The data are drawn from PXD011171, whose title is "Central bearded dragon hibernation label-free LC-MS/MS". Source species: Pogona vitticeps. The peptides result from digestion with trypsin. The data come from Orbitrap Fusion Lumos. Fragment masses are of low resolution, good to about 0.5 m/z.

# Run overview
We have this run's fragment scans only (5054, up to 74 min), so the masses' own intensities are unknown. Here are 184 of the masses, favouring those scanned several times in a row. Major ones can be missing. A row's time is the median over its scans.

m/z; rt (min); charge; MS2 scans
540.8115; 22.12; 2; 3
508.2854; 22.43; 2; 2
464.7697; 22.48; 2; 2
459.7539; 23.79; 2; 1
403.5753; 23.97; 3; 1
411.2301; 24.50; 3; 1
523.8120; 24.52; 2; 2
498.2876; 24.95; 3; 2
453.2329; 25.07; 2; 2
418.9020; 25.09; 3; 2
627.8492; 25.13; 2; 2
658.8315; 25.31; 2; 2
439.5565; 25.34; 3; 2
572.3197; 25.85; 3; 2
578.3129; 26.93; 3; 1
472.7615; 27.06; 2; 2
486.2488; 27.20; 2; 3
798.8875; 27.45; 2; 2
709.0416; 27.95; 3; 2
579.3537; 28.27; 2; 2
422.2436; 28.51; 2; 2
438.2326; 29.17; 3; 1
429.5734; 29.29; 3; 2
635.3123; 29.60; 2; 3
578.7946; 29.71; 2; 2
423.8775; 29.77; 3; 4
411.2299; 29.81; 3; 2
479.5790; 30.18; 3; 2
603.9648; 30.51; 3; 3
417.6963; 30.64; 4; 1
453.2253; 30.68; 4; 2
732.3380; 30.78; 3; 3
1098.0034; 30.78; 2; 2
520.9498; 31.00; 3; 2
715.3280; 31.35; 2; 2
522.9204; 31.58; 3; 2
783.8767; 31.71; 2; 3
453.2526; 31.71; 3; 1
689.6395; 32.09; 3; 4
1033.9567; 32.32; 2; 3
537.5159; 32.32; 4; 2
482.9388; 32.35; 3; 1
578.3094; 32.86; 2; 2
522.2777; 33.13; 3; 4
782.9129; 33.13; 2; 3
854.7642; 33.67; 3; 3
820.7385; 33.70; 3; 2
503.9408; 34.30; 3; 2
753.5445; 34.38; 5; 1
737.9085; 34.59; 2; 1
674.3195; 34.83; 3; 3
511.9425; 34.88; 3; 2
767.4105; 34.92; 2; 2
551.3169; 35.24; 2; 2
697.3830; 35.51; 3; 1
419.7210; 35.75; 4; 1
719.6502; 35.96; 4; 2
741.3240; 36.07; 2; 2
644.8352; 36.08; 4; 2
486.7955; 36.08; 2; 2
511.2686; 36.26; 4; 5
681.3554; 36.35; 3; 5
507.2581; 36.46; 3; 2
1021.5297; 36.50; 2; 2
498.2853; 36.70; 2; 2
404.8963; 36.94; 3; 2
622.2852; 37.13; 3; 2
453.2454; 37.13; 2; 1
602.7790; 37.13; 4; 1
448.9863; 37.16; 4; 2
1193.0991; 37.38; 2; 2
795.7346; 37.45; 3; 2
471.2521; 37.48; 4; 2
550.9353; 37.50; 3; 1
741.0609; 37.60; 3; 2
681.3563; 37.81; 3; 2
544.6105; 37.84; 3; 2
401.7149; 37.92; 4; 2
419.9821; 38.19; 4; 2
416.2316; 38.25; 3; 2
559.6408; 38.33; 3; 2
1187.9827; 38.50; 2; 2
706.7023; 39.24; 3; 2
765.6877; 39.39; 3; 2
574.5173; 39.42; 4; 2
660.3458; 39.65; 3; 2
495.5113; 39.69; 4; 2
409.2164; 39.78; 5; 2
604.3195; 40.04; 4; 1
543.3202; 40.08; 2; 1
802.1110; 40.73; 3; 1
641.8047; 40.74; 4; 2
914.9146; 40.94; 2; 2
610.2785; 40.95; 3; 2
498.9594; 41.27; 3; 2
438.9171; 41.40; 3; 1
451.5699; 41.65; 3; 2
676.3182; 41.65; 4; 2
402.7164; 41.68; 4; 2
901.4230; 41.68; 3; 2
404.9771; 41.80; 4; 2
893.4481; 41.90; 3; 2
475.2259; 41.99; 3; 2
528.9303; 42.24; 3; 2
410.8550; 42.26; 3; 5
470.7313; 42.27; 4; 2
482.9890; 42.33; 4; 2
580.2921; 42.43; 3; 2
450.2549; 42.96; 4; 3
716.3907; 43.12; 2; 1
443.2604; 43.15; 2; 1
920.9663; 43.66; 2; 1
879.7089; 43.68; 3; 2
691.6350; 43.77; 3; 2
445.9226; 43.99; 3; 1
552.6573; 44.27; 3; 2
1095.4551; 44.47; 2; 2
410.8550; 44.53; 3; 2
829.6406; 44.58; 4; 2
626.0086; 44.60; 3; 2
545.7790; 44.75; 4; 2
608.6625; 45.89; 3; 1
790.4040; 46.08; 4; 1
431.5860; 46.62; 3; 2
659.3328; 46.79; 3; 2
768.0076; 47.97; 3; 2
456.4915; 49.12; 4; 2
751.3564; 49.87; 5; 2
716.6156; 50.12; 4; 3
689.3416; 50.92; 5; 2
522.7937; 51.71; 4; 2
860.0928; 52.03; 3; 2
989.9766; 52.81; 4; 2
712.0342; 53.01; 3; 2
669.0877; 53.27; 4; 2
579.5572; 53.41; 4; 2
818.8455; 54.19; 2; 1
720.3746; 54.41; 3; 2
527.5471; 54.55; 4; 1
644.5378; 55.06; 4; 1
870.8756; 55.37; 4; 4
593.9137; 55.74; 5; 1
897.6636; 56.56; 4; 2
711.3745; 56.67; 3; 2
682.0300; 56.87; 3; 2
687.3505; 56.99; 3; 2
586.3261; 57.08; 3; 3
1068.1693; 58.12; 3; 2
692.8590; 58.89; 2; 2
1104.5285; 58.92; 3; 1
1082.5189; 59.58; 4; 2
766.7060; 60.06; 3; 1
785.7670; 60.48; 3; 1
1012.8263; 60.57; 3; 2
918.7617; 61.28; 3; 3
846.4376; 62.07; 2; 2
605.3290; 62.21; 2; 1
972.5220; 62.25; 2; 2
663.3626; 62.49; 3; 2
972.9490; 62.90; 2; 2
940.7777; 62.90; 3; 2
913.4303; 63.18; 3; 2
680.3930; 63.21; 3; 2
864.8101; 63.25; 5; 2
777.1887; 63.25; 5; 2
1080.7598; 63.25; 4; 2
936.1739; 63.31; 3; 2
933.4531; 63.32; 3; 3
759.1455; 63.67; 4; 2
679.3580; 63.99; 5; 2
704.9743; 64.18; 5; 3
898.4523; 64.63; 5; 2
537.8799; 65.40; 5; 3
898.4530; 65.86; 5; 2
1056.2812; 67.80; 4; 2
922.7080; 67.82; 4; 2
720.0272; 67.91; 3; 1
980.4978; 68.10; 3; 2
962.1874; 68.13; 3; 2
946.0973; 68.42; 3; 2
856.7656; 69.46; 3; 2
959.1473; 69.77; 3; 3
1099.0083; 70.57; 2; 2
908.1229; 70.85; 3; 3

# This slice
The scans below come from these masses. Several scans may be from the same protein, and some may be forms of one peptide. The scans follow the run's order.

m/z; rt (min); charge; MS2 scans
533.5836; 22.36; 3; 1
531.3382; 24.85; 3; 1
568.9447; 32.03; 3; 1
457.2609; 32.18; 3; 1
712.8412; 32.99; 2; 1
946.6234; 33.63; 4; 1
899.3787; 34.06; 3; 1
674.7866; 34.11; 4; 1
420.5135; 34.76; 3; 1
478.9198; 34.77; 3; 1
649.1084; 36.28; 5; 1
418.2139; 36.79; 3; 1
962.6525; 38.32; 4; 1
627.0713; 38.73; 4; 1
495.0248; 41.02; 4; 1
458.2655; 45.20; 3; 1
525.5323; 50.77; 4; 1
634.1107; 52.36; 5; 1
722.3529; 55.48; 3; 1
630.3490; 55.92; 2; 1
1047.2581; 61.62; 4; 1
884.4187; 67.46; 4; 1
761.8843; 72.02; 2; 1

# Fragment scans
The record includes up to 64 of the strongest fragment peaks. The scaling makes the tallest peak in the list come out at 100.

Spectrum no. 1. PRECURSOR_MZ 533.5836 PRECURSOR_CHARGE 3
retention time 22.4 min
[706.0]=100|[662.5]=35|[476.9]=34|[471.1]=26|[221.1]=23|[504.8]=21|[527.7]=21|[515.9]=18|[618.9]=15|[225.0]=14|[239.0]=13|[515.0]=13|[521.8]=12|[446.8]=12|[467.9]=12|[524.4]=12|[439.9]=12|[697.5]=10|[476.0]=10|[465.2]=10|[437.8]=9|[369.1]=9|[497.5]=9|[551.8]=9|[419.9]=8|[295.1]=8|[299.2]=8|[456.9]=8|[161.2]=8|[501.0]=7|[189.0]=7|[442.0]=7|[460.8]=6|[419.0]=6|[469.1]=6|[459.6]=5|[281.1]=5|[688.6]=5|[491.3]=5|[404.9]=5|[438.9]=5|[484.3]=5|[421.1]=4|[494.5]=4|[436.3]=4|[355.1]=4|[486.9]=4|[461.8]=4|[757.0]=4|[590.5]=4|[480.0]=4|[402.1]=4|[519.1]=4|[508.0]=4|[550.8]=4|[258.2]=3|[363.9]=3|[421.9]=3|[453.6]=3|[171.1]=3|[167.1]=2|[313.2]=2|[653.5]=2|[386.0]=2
Peaks accounted for: 404.9 -> y7^2+, 590.5 -> y10^2+, 618.9 -> y11^2+, 662.5 -> y12^2+, 706.0 -> y13^2+, 471.1 -> y13^3+, 504.8 -> y14^3+, 189.0 -> b2, 439.9 -> b9^2+, 524.4 -> y9-18^2+, 161.2 -> a2, 527.7 -> precursor-18^3+
Peptide call: STSSGNKESSSSRER
Match probability: 90%

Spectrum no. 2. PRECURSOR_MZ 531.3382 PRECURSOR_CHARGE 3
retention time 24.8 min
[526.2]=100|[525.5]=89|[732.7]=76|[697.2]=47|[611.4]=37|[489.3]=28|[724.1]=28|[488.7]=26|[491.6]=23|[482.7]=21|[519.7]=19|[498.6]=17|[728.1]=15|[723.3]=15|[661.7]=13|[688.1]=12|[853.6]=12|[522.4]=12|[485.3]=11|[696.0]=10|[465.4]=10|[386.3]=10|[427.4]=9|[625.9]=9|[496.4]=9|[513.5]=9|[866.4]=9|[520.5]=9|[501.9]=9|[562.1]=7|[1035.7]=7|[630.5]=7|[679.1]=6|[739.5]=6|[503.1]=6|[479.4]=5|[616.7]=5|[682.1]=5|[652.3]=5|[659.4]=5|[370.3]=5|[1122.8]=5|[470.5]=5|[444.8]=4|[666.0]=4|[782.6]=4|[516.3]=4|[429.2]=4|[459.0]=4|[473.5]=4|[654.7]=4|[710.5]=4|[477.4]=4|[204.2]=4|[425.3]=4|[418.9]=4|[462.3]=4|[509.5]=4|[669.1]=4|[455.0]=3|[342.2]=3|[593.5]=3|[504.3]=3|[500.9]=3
Peaks accounted for: 782.6 -> y7, 1122.8 -> y10, 562.1 -> y10^2+, 697.2 -> b6, 526.2 -> b9^2+, 625.9 -> b11^2+, 425.3 -> y4-17, 525.5 -> precursor-18^3+
Peptide call: ALREQVIKIVVPAR
Match probability: 80%

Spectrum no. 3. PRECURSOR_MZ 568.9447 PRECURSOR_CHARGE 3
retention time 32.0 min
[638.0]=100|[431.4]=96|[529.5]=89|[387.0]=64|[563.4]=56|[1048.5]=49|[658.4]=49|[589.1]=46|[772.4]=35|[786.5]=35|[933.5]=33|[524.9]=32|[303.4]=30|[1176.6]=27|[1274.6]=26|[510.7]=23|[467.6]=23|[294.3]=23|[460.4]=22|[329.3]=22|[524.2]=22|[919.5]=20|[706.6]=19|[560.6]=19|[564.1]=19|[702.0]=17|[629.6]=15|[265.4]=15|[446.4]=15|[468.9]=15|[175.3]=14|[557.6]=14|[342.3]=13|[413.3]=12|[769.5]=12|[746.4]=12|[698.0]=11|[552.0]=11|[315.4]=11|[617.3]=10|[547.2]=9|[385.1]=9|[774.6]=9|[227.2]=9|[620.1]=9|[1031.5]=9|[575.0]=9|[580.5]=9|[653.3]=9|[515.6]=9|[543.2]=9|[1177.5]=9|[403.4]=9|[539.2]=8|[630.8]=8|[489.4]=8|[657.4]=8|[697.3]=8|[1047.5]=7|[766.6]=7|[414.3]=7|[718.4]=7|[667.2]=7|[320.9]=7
Peaks accounted for: 175.3 -> y1, 303.4 -> y2, 529.5 -> y4, 658.4 -> y5, 786.5 -> y6, 933.5 -> y7, 467.6 -> y7^2+, 1048.5 -> y8, 524.9 -> y8^2+, 1274.6 -> y10, 638.0 -> y10^2+, 706.6 -> y11^2+, 294.3 -> b2, 431.4 -> b3, 657.4 -> b5, 329.3 -> b5^2+, 772.4 -> b6, 387.0 -> b6^2+, 919.5 -> b7, 460.4 -> b7^2+, 1047.5 -> b8, 524.2 -> b8^2+, 1176.6 -> b9, 589.1 -> b9^2+, 702.0 -> b11^2+, 769.5 -> y6-17, 1031.5 -> y8-17, 697.3 -> y11-18^2+, 413.3 -> b3-18, 403.4 -> a3, 563.4 -> precursor-18^3+
Peptide call: RHHPEDFQEPEKR
Match probability: 99%

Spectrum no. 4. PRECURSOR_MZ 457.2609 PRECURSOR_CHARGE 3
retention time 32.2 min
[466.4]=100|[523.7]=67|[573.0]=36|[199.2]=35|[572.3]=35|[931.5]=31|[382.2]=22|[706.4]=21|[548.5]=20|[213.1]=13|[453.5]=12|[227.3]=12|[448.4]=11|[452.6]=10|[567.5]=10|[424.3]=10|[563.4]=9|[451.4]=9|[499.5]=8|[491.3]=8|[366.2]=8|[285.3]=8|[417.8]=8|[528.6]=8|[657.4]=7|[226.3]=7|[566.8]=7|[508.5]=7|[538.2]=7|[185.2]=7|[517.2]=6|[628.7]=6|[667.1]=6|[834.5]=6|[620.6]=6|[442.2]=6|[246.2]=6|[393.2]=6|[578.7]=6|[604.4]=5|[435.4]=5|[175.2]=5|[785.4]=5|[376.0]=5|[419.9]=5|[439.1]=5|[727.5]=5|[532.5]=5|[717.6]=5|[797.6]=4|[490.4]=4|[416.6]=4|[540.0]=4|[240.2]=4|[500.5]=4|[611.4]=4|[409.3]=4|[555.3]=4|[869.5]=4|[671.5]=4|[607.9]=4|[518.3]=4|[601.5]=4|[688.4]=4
Peaks accounted for: 490.4 -> y4, 706.4 -> y6, 834.5 -> y7, 417.8 -> y7^2+, 931.5 -> y8, 466.4 -> y8^2+, 523.7 -> y9^2+, 572.3 -> y10^2+, 382.2 -> y10^3+, 227.3 -> b2, 548.5 -> b10^2+, 366.2 -> b10^3+, 563.4 -> y10-18^2+, 199.2 -> a2, 451.4 -> precursor-18^3+
Peptide call: LIPDPKSESKQK
Match probability: 99%

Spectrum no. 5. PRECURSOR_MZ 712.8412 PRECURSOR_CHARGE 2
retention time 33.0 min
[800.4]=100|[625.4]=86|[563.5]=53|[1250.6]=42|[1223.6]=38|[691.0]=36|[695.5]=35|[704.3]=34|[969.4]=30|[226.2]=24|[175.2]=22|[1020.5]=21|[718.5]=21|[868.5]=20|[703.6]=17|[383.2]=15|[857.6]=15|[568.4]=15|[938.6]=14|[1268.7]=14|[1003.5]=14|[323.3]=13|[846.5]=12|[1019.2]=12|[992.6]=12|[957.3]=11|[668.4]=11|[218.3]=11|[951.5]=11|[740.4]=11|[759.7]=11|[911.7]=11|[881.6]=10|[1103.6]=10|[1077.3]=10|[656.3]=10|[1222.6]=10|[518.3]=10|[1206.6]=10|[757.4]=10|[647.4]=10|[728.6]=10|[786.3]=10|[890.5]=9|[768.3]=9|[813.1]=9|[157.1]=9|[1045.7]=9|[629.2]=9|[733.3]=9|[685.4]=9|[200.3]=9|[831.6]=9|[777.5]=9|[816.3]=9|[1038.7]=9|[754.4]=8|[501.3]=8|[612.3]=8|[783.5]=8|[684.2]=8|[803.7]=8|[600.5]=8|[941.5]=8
Peaks accounted for: 175.2 -> y1, 568.4 -> y4, 625.4 -> y5, 740.4 -> y6, 868.5 -> y7, 969.4 -> y8, 563.5 -> y9^2+, 685.4 -> b6, 800.4 -> b7, 857.6 -> b8, 1020.5 -> b9, 1250.6 -> b11, 951.5 -> y8-18, 1223.6 -> y10-17, 783.5 -> b7-17, 1003.5 -> b9-17, 1103.6 -> b10-18, 157.1 -> a2 or y1-18, 668.4 -> b6-17 or y11-18^2+, 1222.6 -> y10-18 or a11
Peptide call: AIDRTQDGYTER
Match probability: 99%

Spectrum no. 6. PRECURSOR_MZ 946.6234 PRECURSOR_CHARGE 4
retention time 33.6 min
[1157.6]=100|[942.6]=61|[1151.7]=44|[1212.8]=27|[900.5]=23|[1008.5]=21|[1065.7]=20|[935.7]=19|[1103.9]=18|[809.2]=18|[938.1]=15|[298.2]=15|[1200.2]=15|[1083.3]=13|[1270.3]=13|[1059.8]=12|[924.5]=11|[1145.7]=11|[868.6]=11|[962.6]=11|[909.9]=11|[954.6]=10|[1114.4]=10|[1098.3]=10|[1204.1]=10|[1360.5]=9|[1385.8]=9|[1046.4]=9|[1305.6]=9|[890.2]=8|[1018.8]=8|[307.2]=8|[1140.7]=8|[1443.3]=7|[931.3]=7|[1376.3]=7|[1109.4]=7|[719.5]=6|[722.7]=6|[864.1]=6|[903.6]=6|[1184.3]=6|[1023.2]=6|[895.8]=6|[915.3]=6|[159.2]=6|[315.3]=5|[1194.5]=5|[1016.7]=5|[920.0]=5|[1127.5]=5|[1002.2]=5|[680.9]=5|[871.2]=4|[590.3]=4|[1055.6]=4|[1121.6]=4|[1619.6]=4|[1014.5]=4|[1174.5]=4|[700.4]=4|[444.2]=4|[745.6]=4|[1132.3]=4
Peaks accounted for: nothing assigned
Peptide call: none found

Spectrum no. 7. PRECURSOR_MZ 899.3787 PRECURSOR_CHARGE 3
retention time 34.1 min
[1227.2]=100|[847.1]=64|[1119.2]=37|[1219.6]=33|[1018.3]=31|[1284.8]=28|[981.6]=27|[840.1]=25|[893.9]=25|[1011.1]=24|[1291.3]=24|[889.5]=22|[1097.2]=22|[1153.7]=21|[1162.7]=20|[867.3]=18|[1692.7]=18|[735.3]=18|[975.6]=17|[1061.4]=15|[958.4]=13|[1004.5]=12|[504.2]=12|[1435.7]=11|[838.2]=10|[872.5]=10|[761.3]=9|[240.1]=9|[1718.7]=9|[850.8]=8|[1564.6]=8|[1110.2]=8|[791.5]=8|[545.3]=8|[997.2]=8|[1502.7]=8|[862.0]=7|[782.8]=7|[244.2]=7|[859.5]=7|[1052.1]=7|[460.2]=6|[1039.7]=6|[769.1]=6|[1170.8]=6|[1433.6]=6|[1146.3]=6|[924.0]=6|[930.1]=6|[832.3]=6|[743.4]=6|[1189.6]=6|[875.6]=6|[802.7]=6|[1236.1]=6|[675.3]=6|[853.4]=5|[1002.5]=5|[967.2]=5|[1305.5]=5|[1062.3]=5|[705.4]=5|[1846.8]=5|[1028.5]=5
Peaks accounted for: 244.2 -> y2, 460.2 -> y4, 1004.5 -> y9, 1219.6 -> y11, 1435.7 -> y13, 840.1 -> y15^2+, 981.6 -> y18^2+, 1097.2 -> y20^2+, 1284.8 -> y23^2+, 504.2 -> b4, 735.3 -> b6, 832.3 -> b7, 1018.3 -> b9, 1564.6 -> b14, 782.8 -> b14^2+, 1692.7 -> b15, 847.1 -> b15^2+, 975.6 -> b17^2+, 1011.1 -> b18^2+, 1061.4 -> b19^2+, 1119.2 -> b20^2+, 1162.7 -> b21^2+, 1227.2 -> b22^2+, 1291.3 -> b23^2+, 889.5 -> y8-18, 1846.8 -> y17-18, 924.0 -> y17-18^2+, 838.2 -> b15-18^2+, 1110.2 -> b20-18^2+, 1153.7 -> b21-18^2+
Peptide call: KMEDC[+57.0215]APADSRESSQPC[+57.0215]ATDSEKP
Match probability: 99%

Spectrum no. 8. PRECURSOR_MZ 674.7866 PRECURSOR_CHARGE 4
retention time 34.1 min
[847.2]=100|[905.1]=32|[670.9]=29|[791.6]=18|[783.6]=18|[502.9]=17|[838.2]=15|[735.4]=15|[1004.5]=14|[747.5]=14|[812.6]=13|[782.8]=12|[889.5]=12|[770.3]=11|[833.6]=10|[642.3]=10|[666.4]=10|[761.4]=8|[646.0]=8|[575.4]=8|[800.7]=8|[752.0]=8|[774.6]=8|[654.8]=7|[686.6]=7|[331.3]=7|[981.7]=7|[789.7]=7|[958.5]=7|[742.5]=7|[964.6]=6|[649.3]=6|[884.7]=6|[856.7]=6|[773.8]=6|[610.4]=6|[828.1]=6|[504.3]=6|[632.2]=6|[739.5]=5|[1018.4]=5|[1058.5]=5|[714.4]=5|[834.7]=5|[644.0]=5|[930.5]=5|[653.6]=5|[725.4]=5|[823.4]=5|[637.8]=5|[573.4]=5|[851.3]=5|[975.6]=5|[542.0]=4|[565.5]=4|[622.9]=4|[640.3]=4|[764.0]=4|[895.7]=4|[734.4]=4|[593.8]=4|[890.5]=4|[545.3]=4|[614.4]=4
The same neutral mass as scan 7, at another charge and at about the same time. Recurring here: that scan's b4, b6, b9, b14^2+, b15^2+, b17^2+, y9 and y18^2+.
Peaks accounted for: 575.4 -> y5, 747.5 -> y7, 1004.5 -> y9, 502.9 -> y9^2+, 981.7 -> y18^2+, 770.3 -> y21^3+, 504.3 -> b4, 735.4 -> b6, 1018.4 -> b9, 739.5 -> b13^2+, 782.8 -> b14^2+, 847.2 -> b15^2+, 895.7 -> b16^2+, 975.6 -> b17^2+, 889.5 -> y8-18, 838.2 -> b15-18^2+
Peptide call: KMEDC[+57.0215]APADSRESSQPC[+57.0215]ATDSEKP
Match probability: 99%

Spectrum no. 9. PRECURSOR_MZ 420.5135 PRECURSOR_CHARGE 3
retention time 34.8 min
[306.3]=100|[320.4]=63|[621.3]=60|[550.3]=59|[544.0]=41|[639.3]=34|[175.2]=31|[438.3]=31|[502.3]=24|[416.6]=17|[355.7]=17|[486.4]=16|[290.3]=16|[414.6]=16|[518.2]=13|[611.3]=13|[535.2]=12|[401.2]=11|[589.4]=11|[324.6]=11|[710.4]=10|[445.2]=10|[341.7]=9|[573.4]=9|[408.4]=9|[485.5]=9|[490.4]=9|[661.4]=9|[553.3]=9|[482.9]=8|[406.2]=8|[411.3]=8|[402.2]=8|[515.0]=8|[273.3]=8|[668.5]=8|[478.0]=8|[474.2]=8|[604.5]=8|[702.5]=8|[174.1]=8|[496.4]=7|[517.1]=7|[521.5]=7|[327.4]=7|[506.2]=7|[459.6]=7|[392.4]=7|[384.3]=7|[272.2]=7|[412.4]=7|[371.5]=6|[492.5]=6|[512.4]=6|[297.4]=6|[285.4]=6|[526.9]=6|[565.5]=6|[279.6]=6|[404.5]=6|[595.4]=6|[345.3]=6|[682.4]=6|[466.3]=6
Peaks accounted for: 175.2 -> y1, 290.3 -> y2, 550.3 -> y4, 621.3 -> y5, 408.4 -> y7^2+, 486.4 -> y8^2+, 544.0 -> y9^2+, 174.1 -> b1, 445.2 -> b3, 502.3 -> b4, 639.3 -> b5, 320.4 -> b5^2+, 710.4 -> b6, 355.7 -> b6^2+, 401.2 -> y3-18, 324.6 -> y8^3+ or b8^3+, 414.6 -> precursor-18^3+
Peptide call: [+42.0106]-MDRGHAMEDR
Match probability: 99%

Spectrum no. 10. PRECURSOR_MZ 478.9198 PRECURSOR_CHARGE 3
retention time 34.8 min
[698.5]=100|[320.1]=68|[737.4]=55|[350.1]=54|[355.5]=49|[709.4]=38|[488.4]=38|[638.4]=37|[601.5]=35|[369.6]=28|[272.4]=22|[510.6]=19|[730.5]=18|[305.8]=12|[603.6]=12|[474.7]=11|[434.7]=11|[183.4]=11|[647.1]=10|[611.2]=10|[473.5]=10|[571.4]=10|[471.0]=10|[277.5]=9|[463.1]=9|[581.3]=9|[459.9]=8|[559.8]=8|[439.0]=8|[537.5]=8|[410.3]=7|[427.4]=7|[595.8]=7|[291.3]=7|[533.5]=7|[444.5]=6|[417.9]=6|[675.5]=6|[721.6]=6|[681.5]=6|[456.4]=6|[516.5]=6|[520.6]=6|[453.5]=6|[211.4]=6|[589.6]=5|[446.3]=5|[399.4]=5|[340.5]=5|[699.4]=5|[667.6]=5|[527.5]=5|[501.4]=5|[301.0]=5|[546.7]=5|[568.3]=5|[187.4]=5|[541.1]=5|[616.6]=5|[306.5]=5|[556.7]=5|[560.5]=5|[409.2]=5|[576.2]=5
Peaks accounted for: 488.4 -> y4, 601.5 -> y5, 698.5 -> y6, 350.1 -> y6^2+, 399.4 -> y7^2+, 581.3 -> b5, 638.4 -> b6, 320.1 -> b6^2+, 737.4 -> b7, 369.6 -> b7^2+, 417.9 -> b8^2+, 474.7 -> b9^2+, 699.4 -> y6 isotope
Peptide call: SAREHGVPLSEPR
Match probability: 99%

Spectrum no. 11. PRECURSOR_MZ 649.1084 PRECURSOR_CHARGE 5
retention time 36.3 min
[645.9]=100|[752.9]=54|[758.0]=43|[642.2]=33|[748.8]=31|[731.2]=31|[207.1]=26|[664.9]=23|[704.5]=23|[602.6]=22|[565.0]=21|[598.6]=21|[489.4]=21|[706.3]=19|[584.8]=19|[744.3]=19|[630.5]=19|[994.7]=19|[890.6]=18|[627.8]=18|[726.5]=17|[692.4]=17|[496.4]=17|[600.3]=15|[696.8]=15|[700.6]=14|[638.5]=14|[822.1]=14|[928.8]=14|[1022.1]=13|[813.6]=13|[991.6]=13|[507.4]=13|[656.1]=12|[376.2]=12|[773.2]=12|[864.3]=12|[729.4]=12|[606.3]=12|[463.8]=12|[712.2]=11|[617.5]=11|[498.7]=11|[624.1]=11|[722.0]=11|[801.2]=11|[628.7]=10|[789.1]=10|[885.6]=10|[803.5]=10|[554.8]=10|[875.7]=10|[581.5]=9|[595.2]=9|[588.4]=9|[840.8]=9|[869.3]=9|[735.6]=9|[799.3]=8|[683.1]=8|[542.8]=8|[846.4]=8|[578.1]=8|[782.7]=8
Peaks accounted for: 376.2 -> y3, 489.4 -> y4, 617.5 -> y5, 704.5 -> y6, 803.5 -> y7, 890.6 -> y8, 991.6 -> y9, 758.0 -> y14^2+, 822.1 -> y15^2+, 994.7 -> y18^2+, 588.4 -> b5, 463.8 -> b8^2+, 507.4 -> b9^2+, 627.8 -> b11^2+, 1022.1 -> b18^2+, 207.1 -> a2, 645.9 -> precursor-18^5+
Peptide call: SFSHESNHSLKSEEQGEEAHTSVSKINSR
Match probability: 99%

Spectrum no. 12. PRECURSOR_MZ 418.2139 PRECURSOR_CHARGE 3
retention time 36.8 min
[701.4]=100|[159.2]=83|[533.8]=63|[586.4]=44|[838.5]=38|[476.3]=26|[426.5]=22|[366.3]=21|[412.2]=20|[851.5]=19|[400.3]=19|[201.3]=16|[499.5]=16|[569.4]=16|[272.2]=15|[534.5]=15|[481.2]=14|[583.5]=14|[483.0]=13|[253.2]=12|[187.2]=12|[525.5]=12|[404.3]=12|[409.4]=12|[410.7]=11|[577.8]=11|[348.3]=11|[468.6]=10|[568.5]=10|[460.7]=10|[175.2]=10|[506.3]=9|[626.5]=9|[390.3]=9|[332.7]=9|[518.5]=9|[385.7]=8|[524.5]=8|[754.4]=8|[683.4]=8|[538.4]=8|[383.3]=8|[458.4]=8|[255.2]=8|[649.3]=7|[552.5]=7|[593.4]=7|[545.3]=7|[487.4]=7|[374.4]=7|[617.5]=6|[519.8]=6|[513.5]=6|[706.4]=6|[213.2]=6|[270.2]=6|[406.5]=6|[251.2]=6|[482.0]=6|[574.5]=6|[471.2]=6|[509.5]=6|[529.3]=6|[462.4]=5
Peaks accounted for: 175.2 -> y1, 272.2 -> y2, 400.3 -> y3, 499.5 -> y4, 586.4 -> y5, 701.4 -> y6, 838.5 -> y7, 476.3 -> y8^2+, 533.8 -> y9^2+, 583.5 -> y10^2+, 187.2 -> b2, 552.5 -> b5, 754.4 -> b7, 255.2 -> y2-17, 683.4 -> y6-18, 574.5 -> y10-18^2+, 649.3 -> b6-18, 159.2 -> a2, 412.2 -> precursor-18^3+
Peptide call: SVDIHDSVQPR
Match probability: 99%

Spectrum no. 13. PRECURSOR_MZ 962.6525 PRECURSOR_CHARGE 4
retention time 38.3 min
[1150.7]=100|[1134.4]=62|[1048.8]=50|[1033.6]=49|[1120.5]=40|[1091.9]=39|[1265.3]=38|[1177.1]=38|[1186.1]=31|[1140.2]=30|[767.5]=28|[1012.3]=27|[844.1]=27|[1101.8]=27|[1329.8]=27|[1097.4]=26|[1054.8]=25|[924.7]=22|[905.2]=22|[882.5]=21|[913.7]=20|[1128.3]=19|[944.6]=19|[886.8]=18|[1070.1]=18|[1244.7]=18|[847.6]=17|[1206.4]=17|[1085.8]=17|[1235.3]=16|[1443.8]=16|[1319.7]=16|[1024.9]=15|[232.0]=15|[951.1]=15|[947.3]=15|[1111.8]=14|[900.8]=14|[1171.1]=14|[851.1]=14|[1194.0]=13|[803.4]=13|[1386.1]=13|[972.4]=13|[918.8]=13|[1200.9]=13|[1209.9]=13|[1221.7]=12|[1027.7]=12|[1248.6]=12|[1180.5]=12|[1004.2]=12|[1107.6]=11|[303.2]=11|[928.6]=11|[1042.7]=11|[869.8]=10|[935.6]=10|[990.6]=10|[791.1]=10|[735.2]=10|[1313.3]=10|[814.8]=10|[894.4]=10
Peaks accounted for: 803.4 -> y7, 1120.5 -> y10, 1248.6 -> y11, 847.6 -> y16^2+, 905.2 -> y17^2+, 735.2 -> y20^3+, 1150.7 -> y21^2+, 767.5 -> y21^3+, 1186.1 -> y22^2+, 791.1 -> y22^3+, 1329.8 -> y25^2+, 1386.1 -> y26^2+, 924.7 -> y26^3+, 1443.8 -> y27^2+, 1054.8 -> y29^3+, 1097.4 -> y30^3+, 1206.4 -> y33^3+, 232.0 -> b2, 303.2 -> b3, 1128.3 -> b20^2+, 1091.9 -> b30^3+, 1033.6 -> y19^2+ or y9, 1221.7 -> y23^2+ or b22^2+, 1265.3 -> y24^2+ or b23^2+, 1319.7 -> y12 or b11
Peptide call: AC[+57.0215]AQQQQM[+15.9949]DLESAAPHQEDTGESAKSTEARPDDDD
Match probability: 99%

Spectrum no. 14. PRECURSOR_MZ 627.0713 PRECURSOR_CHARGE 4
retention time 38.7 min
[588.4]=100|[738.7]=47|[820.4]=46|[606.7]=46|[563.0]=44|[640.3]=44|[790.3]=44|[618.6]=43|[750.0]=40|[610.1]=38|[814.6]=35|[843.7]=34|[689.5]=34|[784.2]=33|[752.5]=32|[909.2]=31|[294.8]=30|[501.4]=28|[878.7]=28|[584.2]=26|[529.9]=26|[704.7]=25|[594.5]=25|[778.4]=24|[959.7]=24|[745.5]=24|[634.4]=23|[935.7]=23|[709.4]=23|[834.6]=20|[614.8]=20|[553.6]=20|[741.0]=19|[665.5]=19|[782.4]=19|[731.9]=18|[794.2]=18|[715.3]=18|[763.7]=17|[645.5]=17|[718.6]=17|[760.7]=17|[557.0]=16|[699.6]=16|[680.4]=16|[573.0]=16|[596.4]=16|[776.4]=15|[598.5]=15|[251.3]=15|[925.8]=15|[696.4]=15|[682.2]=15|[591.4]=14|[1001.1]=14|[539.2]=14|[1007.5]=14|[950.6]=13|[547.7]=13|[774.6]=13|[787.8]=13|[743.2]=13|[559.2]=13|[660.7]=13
Peaks accounted for: 588.4 -> y5, 294.8 -> y5^2+, 689.5 -> y6, 820.4 -> y7, 750.0 -> y13^2+, 814.6 -> y14^2+, 935.7 -> y16^2+, 752.5 -> y19^3+, 790.3 -> y20^3+, 251.3 -> b2, 878.7 -> b7, 1007.5 -> b8, 573.0 -> b9^2+, 794.2 -> b13^2+, 843.7 -> b14^2+, 563.0 -> b14^3+, 909.2 -> b15^2+, 606.7 -> b15^3+, 959.7 -> b16^2+, 640.3 -> b16^3+
Peptide call: HLEKQIEEHGRQTVMTPQSTR
Match probability: 99%

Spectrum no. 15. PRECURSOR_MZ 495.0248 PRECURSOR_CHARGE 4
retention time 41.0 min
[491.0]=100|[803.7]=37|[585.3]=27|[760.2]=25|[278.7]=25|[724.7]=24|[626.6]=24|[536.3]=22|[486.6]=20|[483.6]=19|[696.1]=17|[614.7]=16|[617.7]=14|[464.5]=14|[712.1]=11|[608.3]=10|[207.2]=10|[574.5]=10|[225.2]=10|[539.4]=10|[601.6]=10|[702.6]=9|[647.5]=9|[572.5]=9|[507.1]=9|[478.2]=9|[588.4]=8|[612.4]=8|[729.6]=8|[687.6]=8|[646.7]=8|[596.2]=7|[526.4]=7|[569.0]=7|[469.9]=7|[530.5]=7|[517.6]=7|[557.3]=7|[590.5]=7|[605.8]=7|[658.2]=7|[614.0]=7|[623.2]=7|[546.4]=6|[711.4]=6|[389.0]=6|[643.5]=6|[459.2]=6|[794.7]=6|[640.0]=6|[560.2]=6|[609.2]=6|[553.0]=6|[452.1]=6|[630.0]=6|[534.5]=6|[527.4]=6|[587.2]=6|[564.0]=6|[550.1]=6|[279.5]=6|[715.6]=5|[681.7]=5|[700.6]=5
Peaks accounted for: 278.7 -> y4^2+, 526.4 -> y8^2+, 647.5 -> y10^2+, 696.1 -> y11^2+, 724.7 -> y12^2+, 483.6 -> y12^3+, 760.2 -> y13^2+, 507.1 -> y13^3+, 803.7 -> y14^2+, 536.3 -> y14^3+, 585.3 -> y15^3+, 225.2 -> b2, 459.2 -> b4, 587.2 -> b6, 711.4 -> b13^2+, 539.4 -> y4-17, 702.6 -> b13-18^2+
Peptide call: HSFSAGPEILRPEKRPR
Match probability: 99%

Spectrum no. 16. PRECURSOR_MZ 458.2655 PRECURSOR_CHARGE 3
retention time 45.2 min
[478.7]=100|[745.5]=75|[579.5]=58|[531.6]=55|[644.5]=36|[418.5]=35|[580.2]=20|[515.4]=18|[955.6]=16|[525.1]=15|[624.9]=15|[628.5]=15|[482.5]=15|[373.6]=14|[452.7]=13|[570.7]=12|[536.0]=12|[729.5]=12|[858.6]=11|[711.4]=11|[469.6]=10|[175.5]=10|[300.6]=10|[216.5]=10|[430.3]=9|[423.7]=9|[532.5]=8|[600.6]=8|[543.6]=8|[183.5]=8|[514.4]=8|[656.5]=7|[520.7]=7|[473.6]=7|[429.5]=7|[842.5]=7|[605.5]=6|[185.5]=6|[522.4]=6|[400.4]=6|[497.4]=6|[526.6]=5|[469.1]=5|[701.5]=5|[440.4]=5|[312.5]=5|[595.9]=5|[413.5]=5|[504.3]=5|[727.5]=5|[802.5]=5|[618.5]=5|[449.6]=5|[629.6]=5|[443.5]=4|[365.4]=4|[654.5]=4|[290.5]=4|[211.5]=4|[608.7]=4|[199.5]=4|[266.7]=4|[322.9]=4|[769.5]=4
Peaks accounted for: 418.5 -> y3, 531.6 -> y4, 644.5 -> y5, 745.5 -> y6, 373.6 -> y6^2+, 858.6 -> y7, 536.0 -> y9^2+, 579.5 -> y10^2+, 216.5 -> b2, 515.4 -> b5, 628.5 -> b6, 729.5 -> b7, 842.5 -> b8, 514.4 -> y4-17, 570.7 -> y10-18^2+, 497.4 -> b5-18, 711.4 -> b7-18, 469.6 -> b9-18^2+ or y8-18^2+, 478.7 -> y8^2+ or b9^2+, 955.6 -> b9 or y8, 452.7 -> precursor-18^3+, 532.5 -> y4 isotope, 629.6 -> b6 isotope
Peptide call: SKSDPITLLKDR
Match probability: 99%

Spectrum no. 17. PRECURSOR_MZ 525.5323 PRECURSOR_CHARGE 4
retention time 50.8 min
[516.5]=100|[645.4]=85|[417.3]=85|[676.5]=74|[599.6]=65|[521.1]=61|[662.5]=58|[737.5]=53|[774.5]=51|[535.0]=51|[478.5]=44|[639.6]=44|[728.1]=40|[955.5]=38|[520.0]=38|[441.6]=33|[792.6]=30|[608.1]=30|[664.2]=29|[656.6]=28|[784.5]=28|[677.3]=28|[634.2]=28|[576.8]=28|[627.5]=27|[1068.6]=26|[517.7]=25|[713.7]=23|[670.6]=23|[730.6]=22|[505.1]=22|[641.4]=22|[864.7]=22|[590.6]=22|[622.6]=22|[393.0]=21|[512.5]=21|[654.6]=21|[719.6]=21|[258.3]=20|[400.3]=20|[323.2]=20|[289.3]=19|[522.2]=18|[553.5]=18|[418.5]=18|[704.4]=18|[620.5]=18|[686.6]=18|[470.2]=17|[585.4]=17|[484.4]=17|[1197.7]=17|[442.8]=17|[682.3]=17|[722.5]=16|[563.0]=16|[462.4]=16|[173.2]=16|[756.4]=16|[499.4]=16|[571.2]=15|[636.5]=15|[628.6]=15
Peaks accounted for: 289.3 -> y2, 417.3 -> y3, 645.4 -> y5, 774.5 -> y6, 641.4 -> b6, 955.5 -> b9, 478.5 -> b9^2+, 1068.6 -> b10, 535.0 -> b10^2+, 1197.7 -> b11, 599.6 -> b11^2+, 728.1 -> b13^2+, 792.6 -> b14^2+, 499.4 -> y4-17, 756.4 -> y6-18, 654.6 -> b12-18^2+, 400.3 -> y3-17 or b11^3+, 516.5 -> y4 or y8^2+, 521.1 -> precursor-18^4+, 418.5 -> y3 isotope
Peptide call: SKLKAIEQGIEQEEVQNR
Match probability: 99%

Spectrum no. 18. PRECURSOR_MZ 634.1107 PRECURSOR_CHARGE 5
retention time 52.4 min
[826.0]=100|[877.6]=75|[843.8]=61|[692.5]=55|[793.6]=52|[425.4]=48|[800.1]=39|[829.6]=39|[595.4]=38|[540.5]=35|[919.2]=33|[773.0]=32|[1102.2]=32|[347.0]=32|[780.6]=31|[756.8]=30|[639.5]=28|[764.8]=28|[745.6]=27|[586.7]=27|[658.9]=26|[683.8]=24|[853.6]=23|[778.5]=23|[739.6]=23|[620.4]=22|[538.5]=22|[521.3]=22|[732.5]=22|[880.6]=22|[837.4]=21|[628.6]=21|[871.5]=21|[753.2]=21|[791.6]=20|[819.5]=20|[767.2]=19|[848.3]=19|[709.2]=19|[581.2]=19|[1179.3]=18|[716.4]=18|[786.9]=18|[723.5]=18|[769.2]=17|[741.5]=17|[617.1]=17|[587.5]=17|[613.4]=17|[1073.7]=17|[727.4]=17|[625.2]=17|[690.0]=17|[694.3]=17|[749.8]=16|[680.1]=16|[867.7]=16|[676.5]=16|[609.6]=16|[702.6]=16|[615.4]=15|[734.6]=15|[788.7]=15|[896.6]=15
Peaks accounted for: 425.4 -> y3, 538.5 -> y4, 595.4 -> y5, 692.5 -> y6, 347.0 -> y6^2+, 756.8 -> y19^3+, 800.1 -> y20^3+, 843.8 -> y21^3+, 540.5 -> b6, 639.5 -> b7, 826.0 -> b22^3+, 853.6 -> b15-18^2+, 521.3 -> y4-17 or b14^3+
Peptide call: SGKGPIVMELQTYRYHGHSMSDPGISYR
Match probability: 90%

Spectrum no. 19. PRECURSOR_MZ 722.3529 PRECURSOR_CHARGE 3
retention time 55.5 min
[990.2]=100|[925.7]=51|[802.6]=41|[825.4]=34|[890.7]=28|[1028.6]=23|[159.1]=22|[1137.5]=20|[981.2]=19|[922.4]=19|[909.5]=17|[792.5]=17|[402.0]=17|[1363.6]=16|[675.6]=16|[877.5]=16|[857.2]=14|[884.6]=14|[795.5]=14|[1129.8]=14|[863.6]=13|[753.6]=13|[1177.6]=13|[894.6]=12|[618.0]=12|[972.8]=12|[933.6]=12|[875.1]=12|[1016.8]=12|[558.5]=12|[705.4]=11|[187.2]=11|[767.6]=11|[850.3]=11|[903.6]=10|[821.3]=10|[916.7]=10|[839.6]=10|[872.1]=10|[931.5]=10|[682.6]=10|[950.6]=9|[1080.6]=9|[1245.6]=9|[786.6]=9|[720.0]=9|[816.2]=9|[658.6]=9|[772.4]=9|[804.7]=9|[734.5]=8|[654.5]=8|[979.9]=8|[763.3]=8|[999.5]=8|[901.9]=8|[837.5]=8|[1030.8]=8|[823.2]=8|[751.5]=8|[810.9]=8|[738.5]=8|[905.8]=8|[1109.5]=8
Peaks accounted for: 705.4 -> y6, 802.6 -> y7, 402.0 -> y7^2+, 931.5 -> y8, 1028.6 -> y9, 825.4 -> y14^2+, 925.7 -> y16^2+, 990.2 -> y17^2+, 187.2 -> b2, 933.6 -> b8, 1137.5 -> b10, 618.0 -> b11^2+, 1363.6 -> b12, 682.6 -> b12^2+, 804.7 -> b14^2+, 916.7 -> y16-18^2+, 981.2 -> y17-18^2+, 1030.8 -> y18-18^2+, 795.5 -> b14-18^2+, 159.1 -> a2, 1109.5 -> a10
Peptide call: SVEAEC[+57.0215]TRGFPEPFLAQAR
Match probability: 99%

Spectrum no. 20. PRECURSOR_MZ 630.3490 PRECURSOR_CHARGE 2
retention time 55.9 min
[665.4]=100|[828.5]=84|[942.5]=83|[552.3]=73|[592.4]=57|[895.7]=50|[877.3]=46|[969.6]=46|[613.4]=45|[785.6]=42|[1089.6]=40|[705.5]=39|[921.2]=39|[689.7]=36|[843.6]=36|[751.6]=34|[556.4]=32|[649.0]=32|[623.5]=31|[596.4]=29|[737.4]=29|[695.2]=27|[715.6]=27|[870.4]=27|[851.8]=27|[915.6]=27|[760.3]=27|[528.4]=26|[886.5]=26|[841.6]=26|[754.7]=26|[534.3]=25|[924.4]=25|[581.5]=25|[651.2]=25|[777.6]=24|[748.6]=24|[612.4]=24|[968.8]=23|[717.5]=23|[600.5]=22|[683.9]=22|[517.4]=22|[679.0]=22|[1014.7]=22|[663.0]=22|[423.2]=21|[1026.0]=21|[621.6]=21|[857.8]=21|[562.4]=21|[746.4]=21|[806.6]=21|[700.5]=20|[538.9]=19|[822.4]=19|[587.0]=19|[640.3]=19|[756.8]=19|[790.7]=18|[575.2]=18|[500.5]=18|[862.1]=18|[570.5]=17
Peaks accounted for: nothing assigned
Peptide call: unidentified

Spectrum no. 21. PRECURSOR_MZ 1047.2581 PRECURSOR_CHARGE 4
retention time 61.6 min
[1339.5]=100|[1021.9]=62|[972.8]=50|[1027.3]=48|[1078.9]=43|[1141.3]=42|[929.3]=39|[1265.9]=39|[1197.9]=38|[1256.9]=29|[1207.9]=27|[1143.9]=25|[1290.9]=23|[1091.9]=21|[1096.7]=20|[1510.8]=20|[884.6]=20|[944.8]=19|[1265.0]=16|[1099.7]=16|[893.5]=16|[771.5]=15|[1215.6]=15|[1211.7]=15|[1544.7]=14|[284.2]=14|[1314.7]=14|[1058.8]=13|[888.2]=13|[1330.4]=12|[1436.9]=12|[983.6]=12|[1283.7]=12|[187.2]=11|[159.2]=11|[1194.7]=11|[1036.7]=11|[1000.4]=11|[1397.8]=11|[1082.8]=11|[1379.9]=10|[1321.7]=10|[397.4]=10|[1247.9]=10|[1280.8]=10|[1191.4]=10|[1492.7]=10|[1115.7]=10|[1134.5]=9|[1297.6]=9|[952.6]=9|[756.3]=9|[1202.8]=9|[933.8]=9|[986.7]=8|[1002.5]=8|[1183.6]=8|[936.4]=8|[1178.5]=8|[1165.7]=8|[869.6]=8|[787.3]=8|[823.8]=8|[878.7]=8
Peaks accounted for: 823.8 -> y14^2+, 929.3 -> y16^2+, 972.8 -> y17^2+, 1021.9 -> y18^2+, 1078.9 -> y19^2+, 1207.9 -> y21^2+, 1265.0 -> y22^2+, 1321.7 -> y23^2+, 1436.9 -> y25^2+, 771.5 -> b7, 884.6 -> b8, 1215.6 -> b11, 1314.7 -> b12, 1544.7 -> b14, 1165.7 -> b21^2+, 1099.7 -> y9-17, 1283.7 -> y11-17, 1297.6 -> b12-17
Peptide call: ANTSHFIITDDVDDLDEEIVSPISMQSPC[+57.0215]LPSTVRQR
Match probability: 90%

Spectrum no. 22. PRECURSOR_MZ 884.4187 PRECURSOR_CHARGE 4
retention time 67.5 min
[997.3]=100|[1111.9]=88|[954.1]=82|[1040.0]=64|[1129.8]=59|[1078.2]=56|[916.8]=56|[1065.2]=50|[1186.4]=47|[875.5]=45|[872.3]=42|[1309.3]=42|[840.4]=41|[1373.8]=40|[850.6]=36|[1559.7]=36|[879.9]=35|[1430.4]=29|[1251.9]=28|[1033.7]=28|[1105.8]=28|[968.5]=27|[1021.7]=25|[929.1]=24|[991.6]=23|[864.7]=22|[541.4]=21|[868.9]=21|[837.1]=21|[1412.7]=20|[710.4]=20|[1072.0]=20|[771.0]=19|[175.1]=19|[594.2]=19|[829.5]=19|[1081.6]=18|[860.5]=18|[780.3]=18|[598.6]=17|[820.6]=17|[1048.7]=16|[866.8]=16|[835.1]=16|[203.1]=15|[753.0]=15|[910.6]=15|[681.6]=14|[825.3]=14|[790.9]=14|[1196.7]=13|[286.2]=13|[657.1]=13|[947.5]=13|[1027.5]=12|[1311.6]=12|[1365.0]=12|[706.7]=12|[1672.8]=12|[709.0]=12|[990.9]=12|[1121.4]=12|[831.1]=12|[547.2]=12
Peaks accounted for: 594.2 -> y5, 840.4 -> y7, 968.5 -> y8, 1081.6 -> y9, 541.4 -> y9^2+, 1196.7 -> y10, 1311.6 -> y11, 1412.7 -> y12, 1559.7 -> y13, 1672.8 -> y14, 837.1 -> y14^2+, 872.3 -> y15^2+, 929.1 -> y16^2+, 1021.7 -> y18^2+, 681.6 -> y18^3+, 1065.2 -> y19^2+, 710.4 -> y19^3+, 1129.8 -> y20^2+, 1186.4 -> y21^2+, 1251.9 -> y22^2+, 835.1 -> y22^3+, 1309.3 -> y23^2+, 1373.8 -> y24^2+, 1430.4 -> y25^2+, 954.1 -> y25^3+, 997.3 -> y26^3+, 1040.0 -> y27^3+, 1078.2 -> y28^3+, 1111.9 -> y29^3+, 203.1 -> b2, 547.2 -> b5, 286.2 -> b3-18, 831.1 -> b15-18^2+, 175.1 -> a2, 879.9 -> precursor-18^4+
Peptide call: TTTNEELEDMLESGKLAIFTDDIKMDSQMTK
Match probability: 99%

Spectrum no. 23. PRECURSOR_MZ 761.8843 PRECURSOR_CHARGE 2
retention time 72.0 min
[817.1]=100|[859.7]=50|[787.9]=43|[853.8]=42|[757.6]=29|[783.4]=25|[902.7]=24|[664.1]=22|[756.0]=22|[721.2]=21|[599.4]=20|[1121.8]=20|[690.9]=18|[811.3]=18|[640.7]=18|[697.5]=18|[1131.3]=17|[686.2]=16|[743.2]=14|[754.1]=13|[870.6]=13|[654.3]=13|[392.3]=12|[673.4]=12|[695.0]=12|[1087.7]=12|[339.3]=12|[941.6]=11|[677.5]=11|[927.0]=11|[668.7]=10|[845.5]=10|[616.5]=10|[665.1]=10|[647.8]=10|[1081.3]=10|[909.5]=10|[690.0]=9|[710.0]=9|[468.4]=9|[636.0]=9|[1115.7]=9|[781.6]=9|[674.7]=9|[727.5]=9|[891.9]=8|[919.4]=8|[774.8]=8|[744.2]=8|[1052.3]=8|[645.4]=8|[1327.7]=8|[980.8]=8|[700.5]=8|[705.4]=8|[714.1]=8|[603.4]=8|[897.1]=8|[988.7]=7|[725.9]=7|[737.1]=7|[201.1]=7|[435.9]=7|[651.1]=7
Peaks accounted for: nothing assigned
Peptide call: unassigned

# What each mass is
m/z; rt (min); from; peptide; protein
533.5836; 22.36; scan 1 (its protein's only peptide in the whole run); STSSGNKESSSSRER; SPECC1L (rests on one peptide)
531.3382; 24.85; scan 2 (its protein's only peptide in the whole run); ALREQVIKIVVPAR (uncertain); MAT1A, if the peptide is right (rests on one peptide)
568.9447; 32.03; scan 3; RHHPEDFQEPEKR; NDUFC2
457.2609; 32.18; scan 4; LIPDPKSESKQK; PRKCB
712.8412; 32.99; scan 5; AIDRTQDGYTER; SV2C
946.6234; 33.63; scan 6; unlabelled; -
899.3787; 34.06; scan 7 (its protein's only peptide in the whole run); KMEDC[+57.0215]APADSRESSQPC[+57.0215]ATDSEKP; SERPINF2 (rests on one peptide)
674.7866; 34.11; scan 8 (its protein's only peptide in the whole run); KMEDC[+57.0215]APADSRESSQPC[+57.0215]ATDSEKP; SERPINF2 (rests on one peptide)
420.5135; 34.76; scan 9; [+42.0106]-MDRGHAMEDR; SV2C
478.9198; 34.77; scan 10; SAREHGVPLSEPR; PRRC2C
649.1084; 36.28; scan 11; SFSHESNHSLKSEEQGEEAHTSVSKINSR; PRRC2C
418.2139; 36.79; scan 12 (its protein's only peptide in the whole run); SVDIHDSVQPR; ARFGEF1 (rests on one peptide)
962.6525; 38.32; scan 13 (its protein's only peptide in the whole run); AC[+57.0215]AQQQQM[+15.9949]DLESAAPHQEDTGESAKSTEARPDDDD; LBHD2 (rests on one peptide)
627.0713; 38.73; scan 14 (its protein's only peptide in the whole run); HLEKQIEEHGRQTVMTPQSTR; GPRIN1 (rests on one peptide)
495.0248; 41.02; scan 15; HSFSAGPEILRPEKRPR; ARFGEF3
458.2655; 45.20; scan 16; SKSDPITLLKDR; PDHA1
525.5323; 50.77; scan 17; SKLKAIEQGIEQEEVQNR; STX1B
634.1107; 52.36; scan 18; SGKGPIVMELQTYRYHGHSMSDPGISYR; PDHA1
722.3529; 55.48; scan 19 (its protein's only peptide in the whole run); SVEAEC[+57.0215]TRGFPEPFLAQAR; ARHGAP39 (rests on one peptide)
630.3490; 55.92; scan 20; unlabelled; -
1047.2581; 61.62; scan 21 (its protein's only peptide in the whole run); ANTSHFIITDDVDDLDEEIVSPISMQSPC[+57.0215]LPSTVRQR; STIM1 (rests on one peptide)
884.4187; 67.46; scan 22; TTTNEELEDMLESGKLAIFTDDIKMDSQMTK; STX1B
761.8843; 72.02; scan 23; unlabelled; -

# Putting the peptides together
- Scans 5 and 9: 2 peptides of Synaptic vesicle glycoprotein 2C isoform X1 (SV2C, A0A6J0UHU4). These scans cover residues 1-10 and 35-46 of its 727 residues.
- Scans 10 and 11: 2 peptides of Protein PRRC2C isoform X1 (PRRC2C, A0A6J0U2U6). These scans cover residues 775-787 and 910-938 of its 2770 residues.
- Scans 16 and 18: 2 peptides of Pyruvate dehydrogenase E1 component subunit alpha (PDHA1, A0A6J0TCX5). These scans cover residues 285-312 and 322-333 of its 400 residues.
- Scans 17 and 22: 2 peptides of Syntaxin-1B (STX1B, A0A6J0UUL9). These scans cover residues 90-107 and 158-188 of its 288 residues.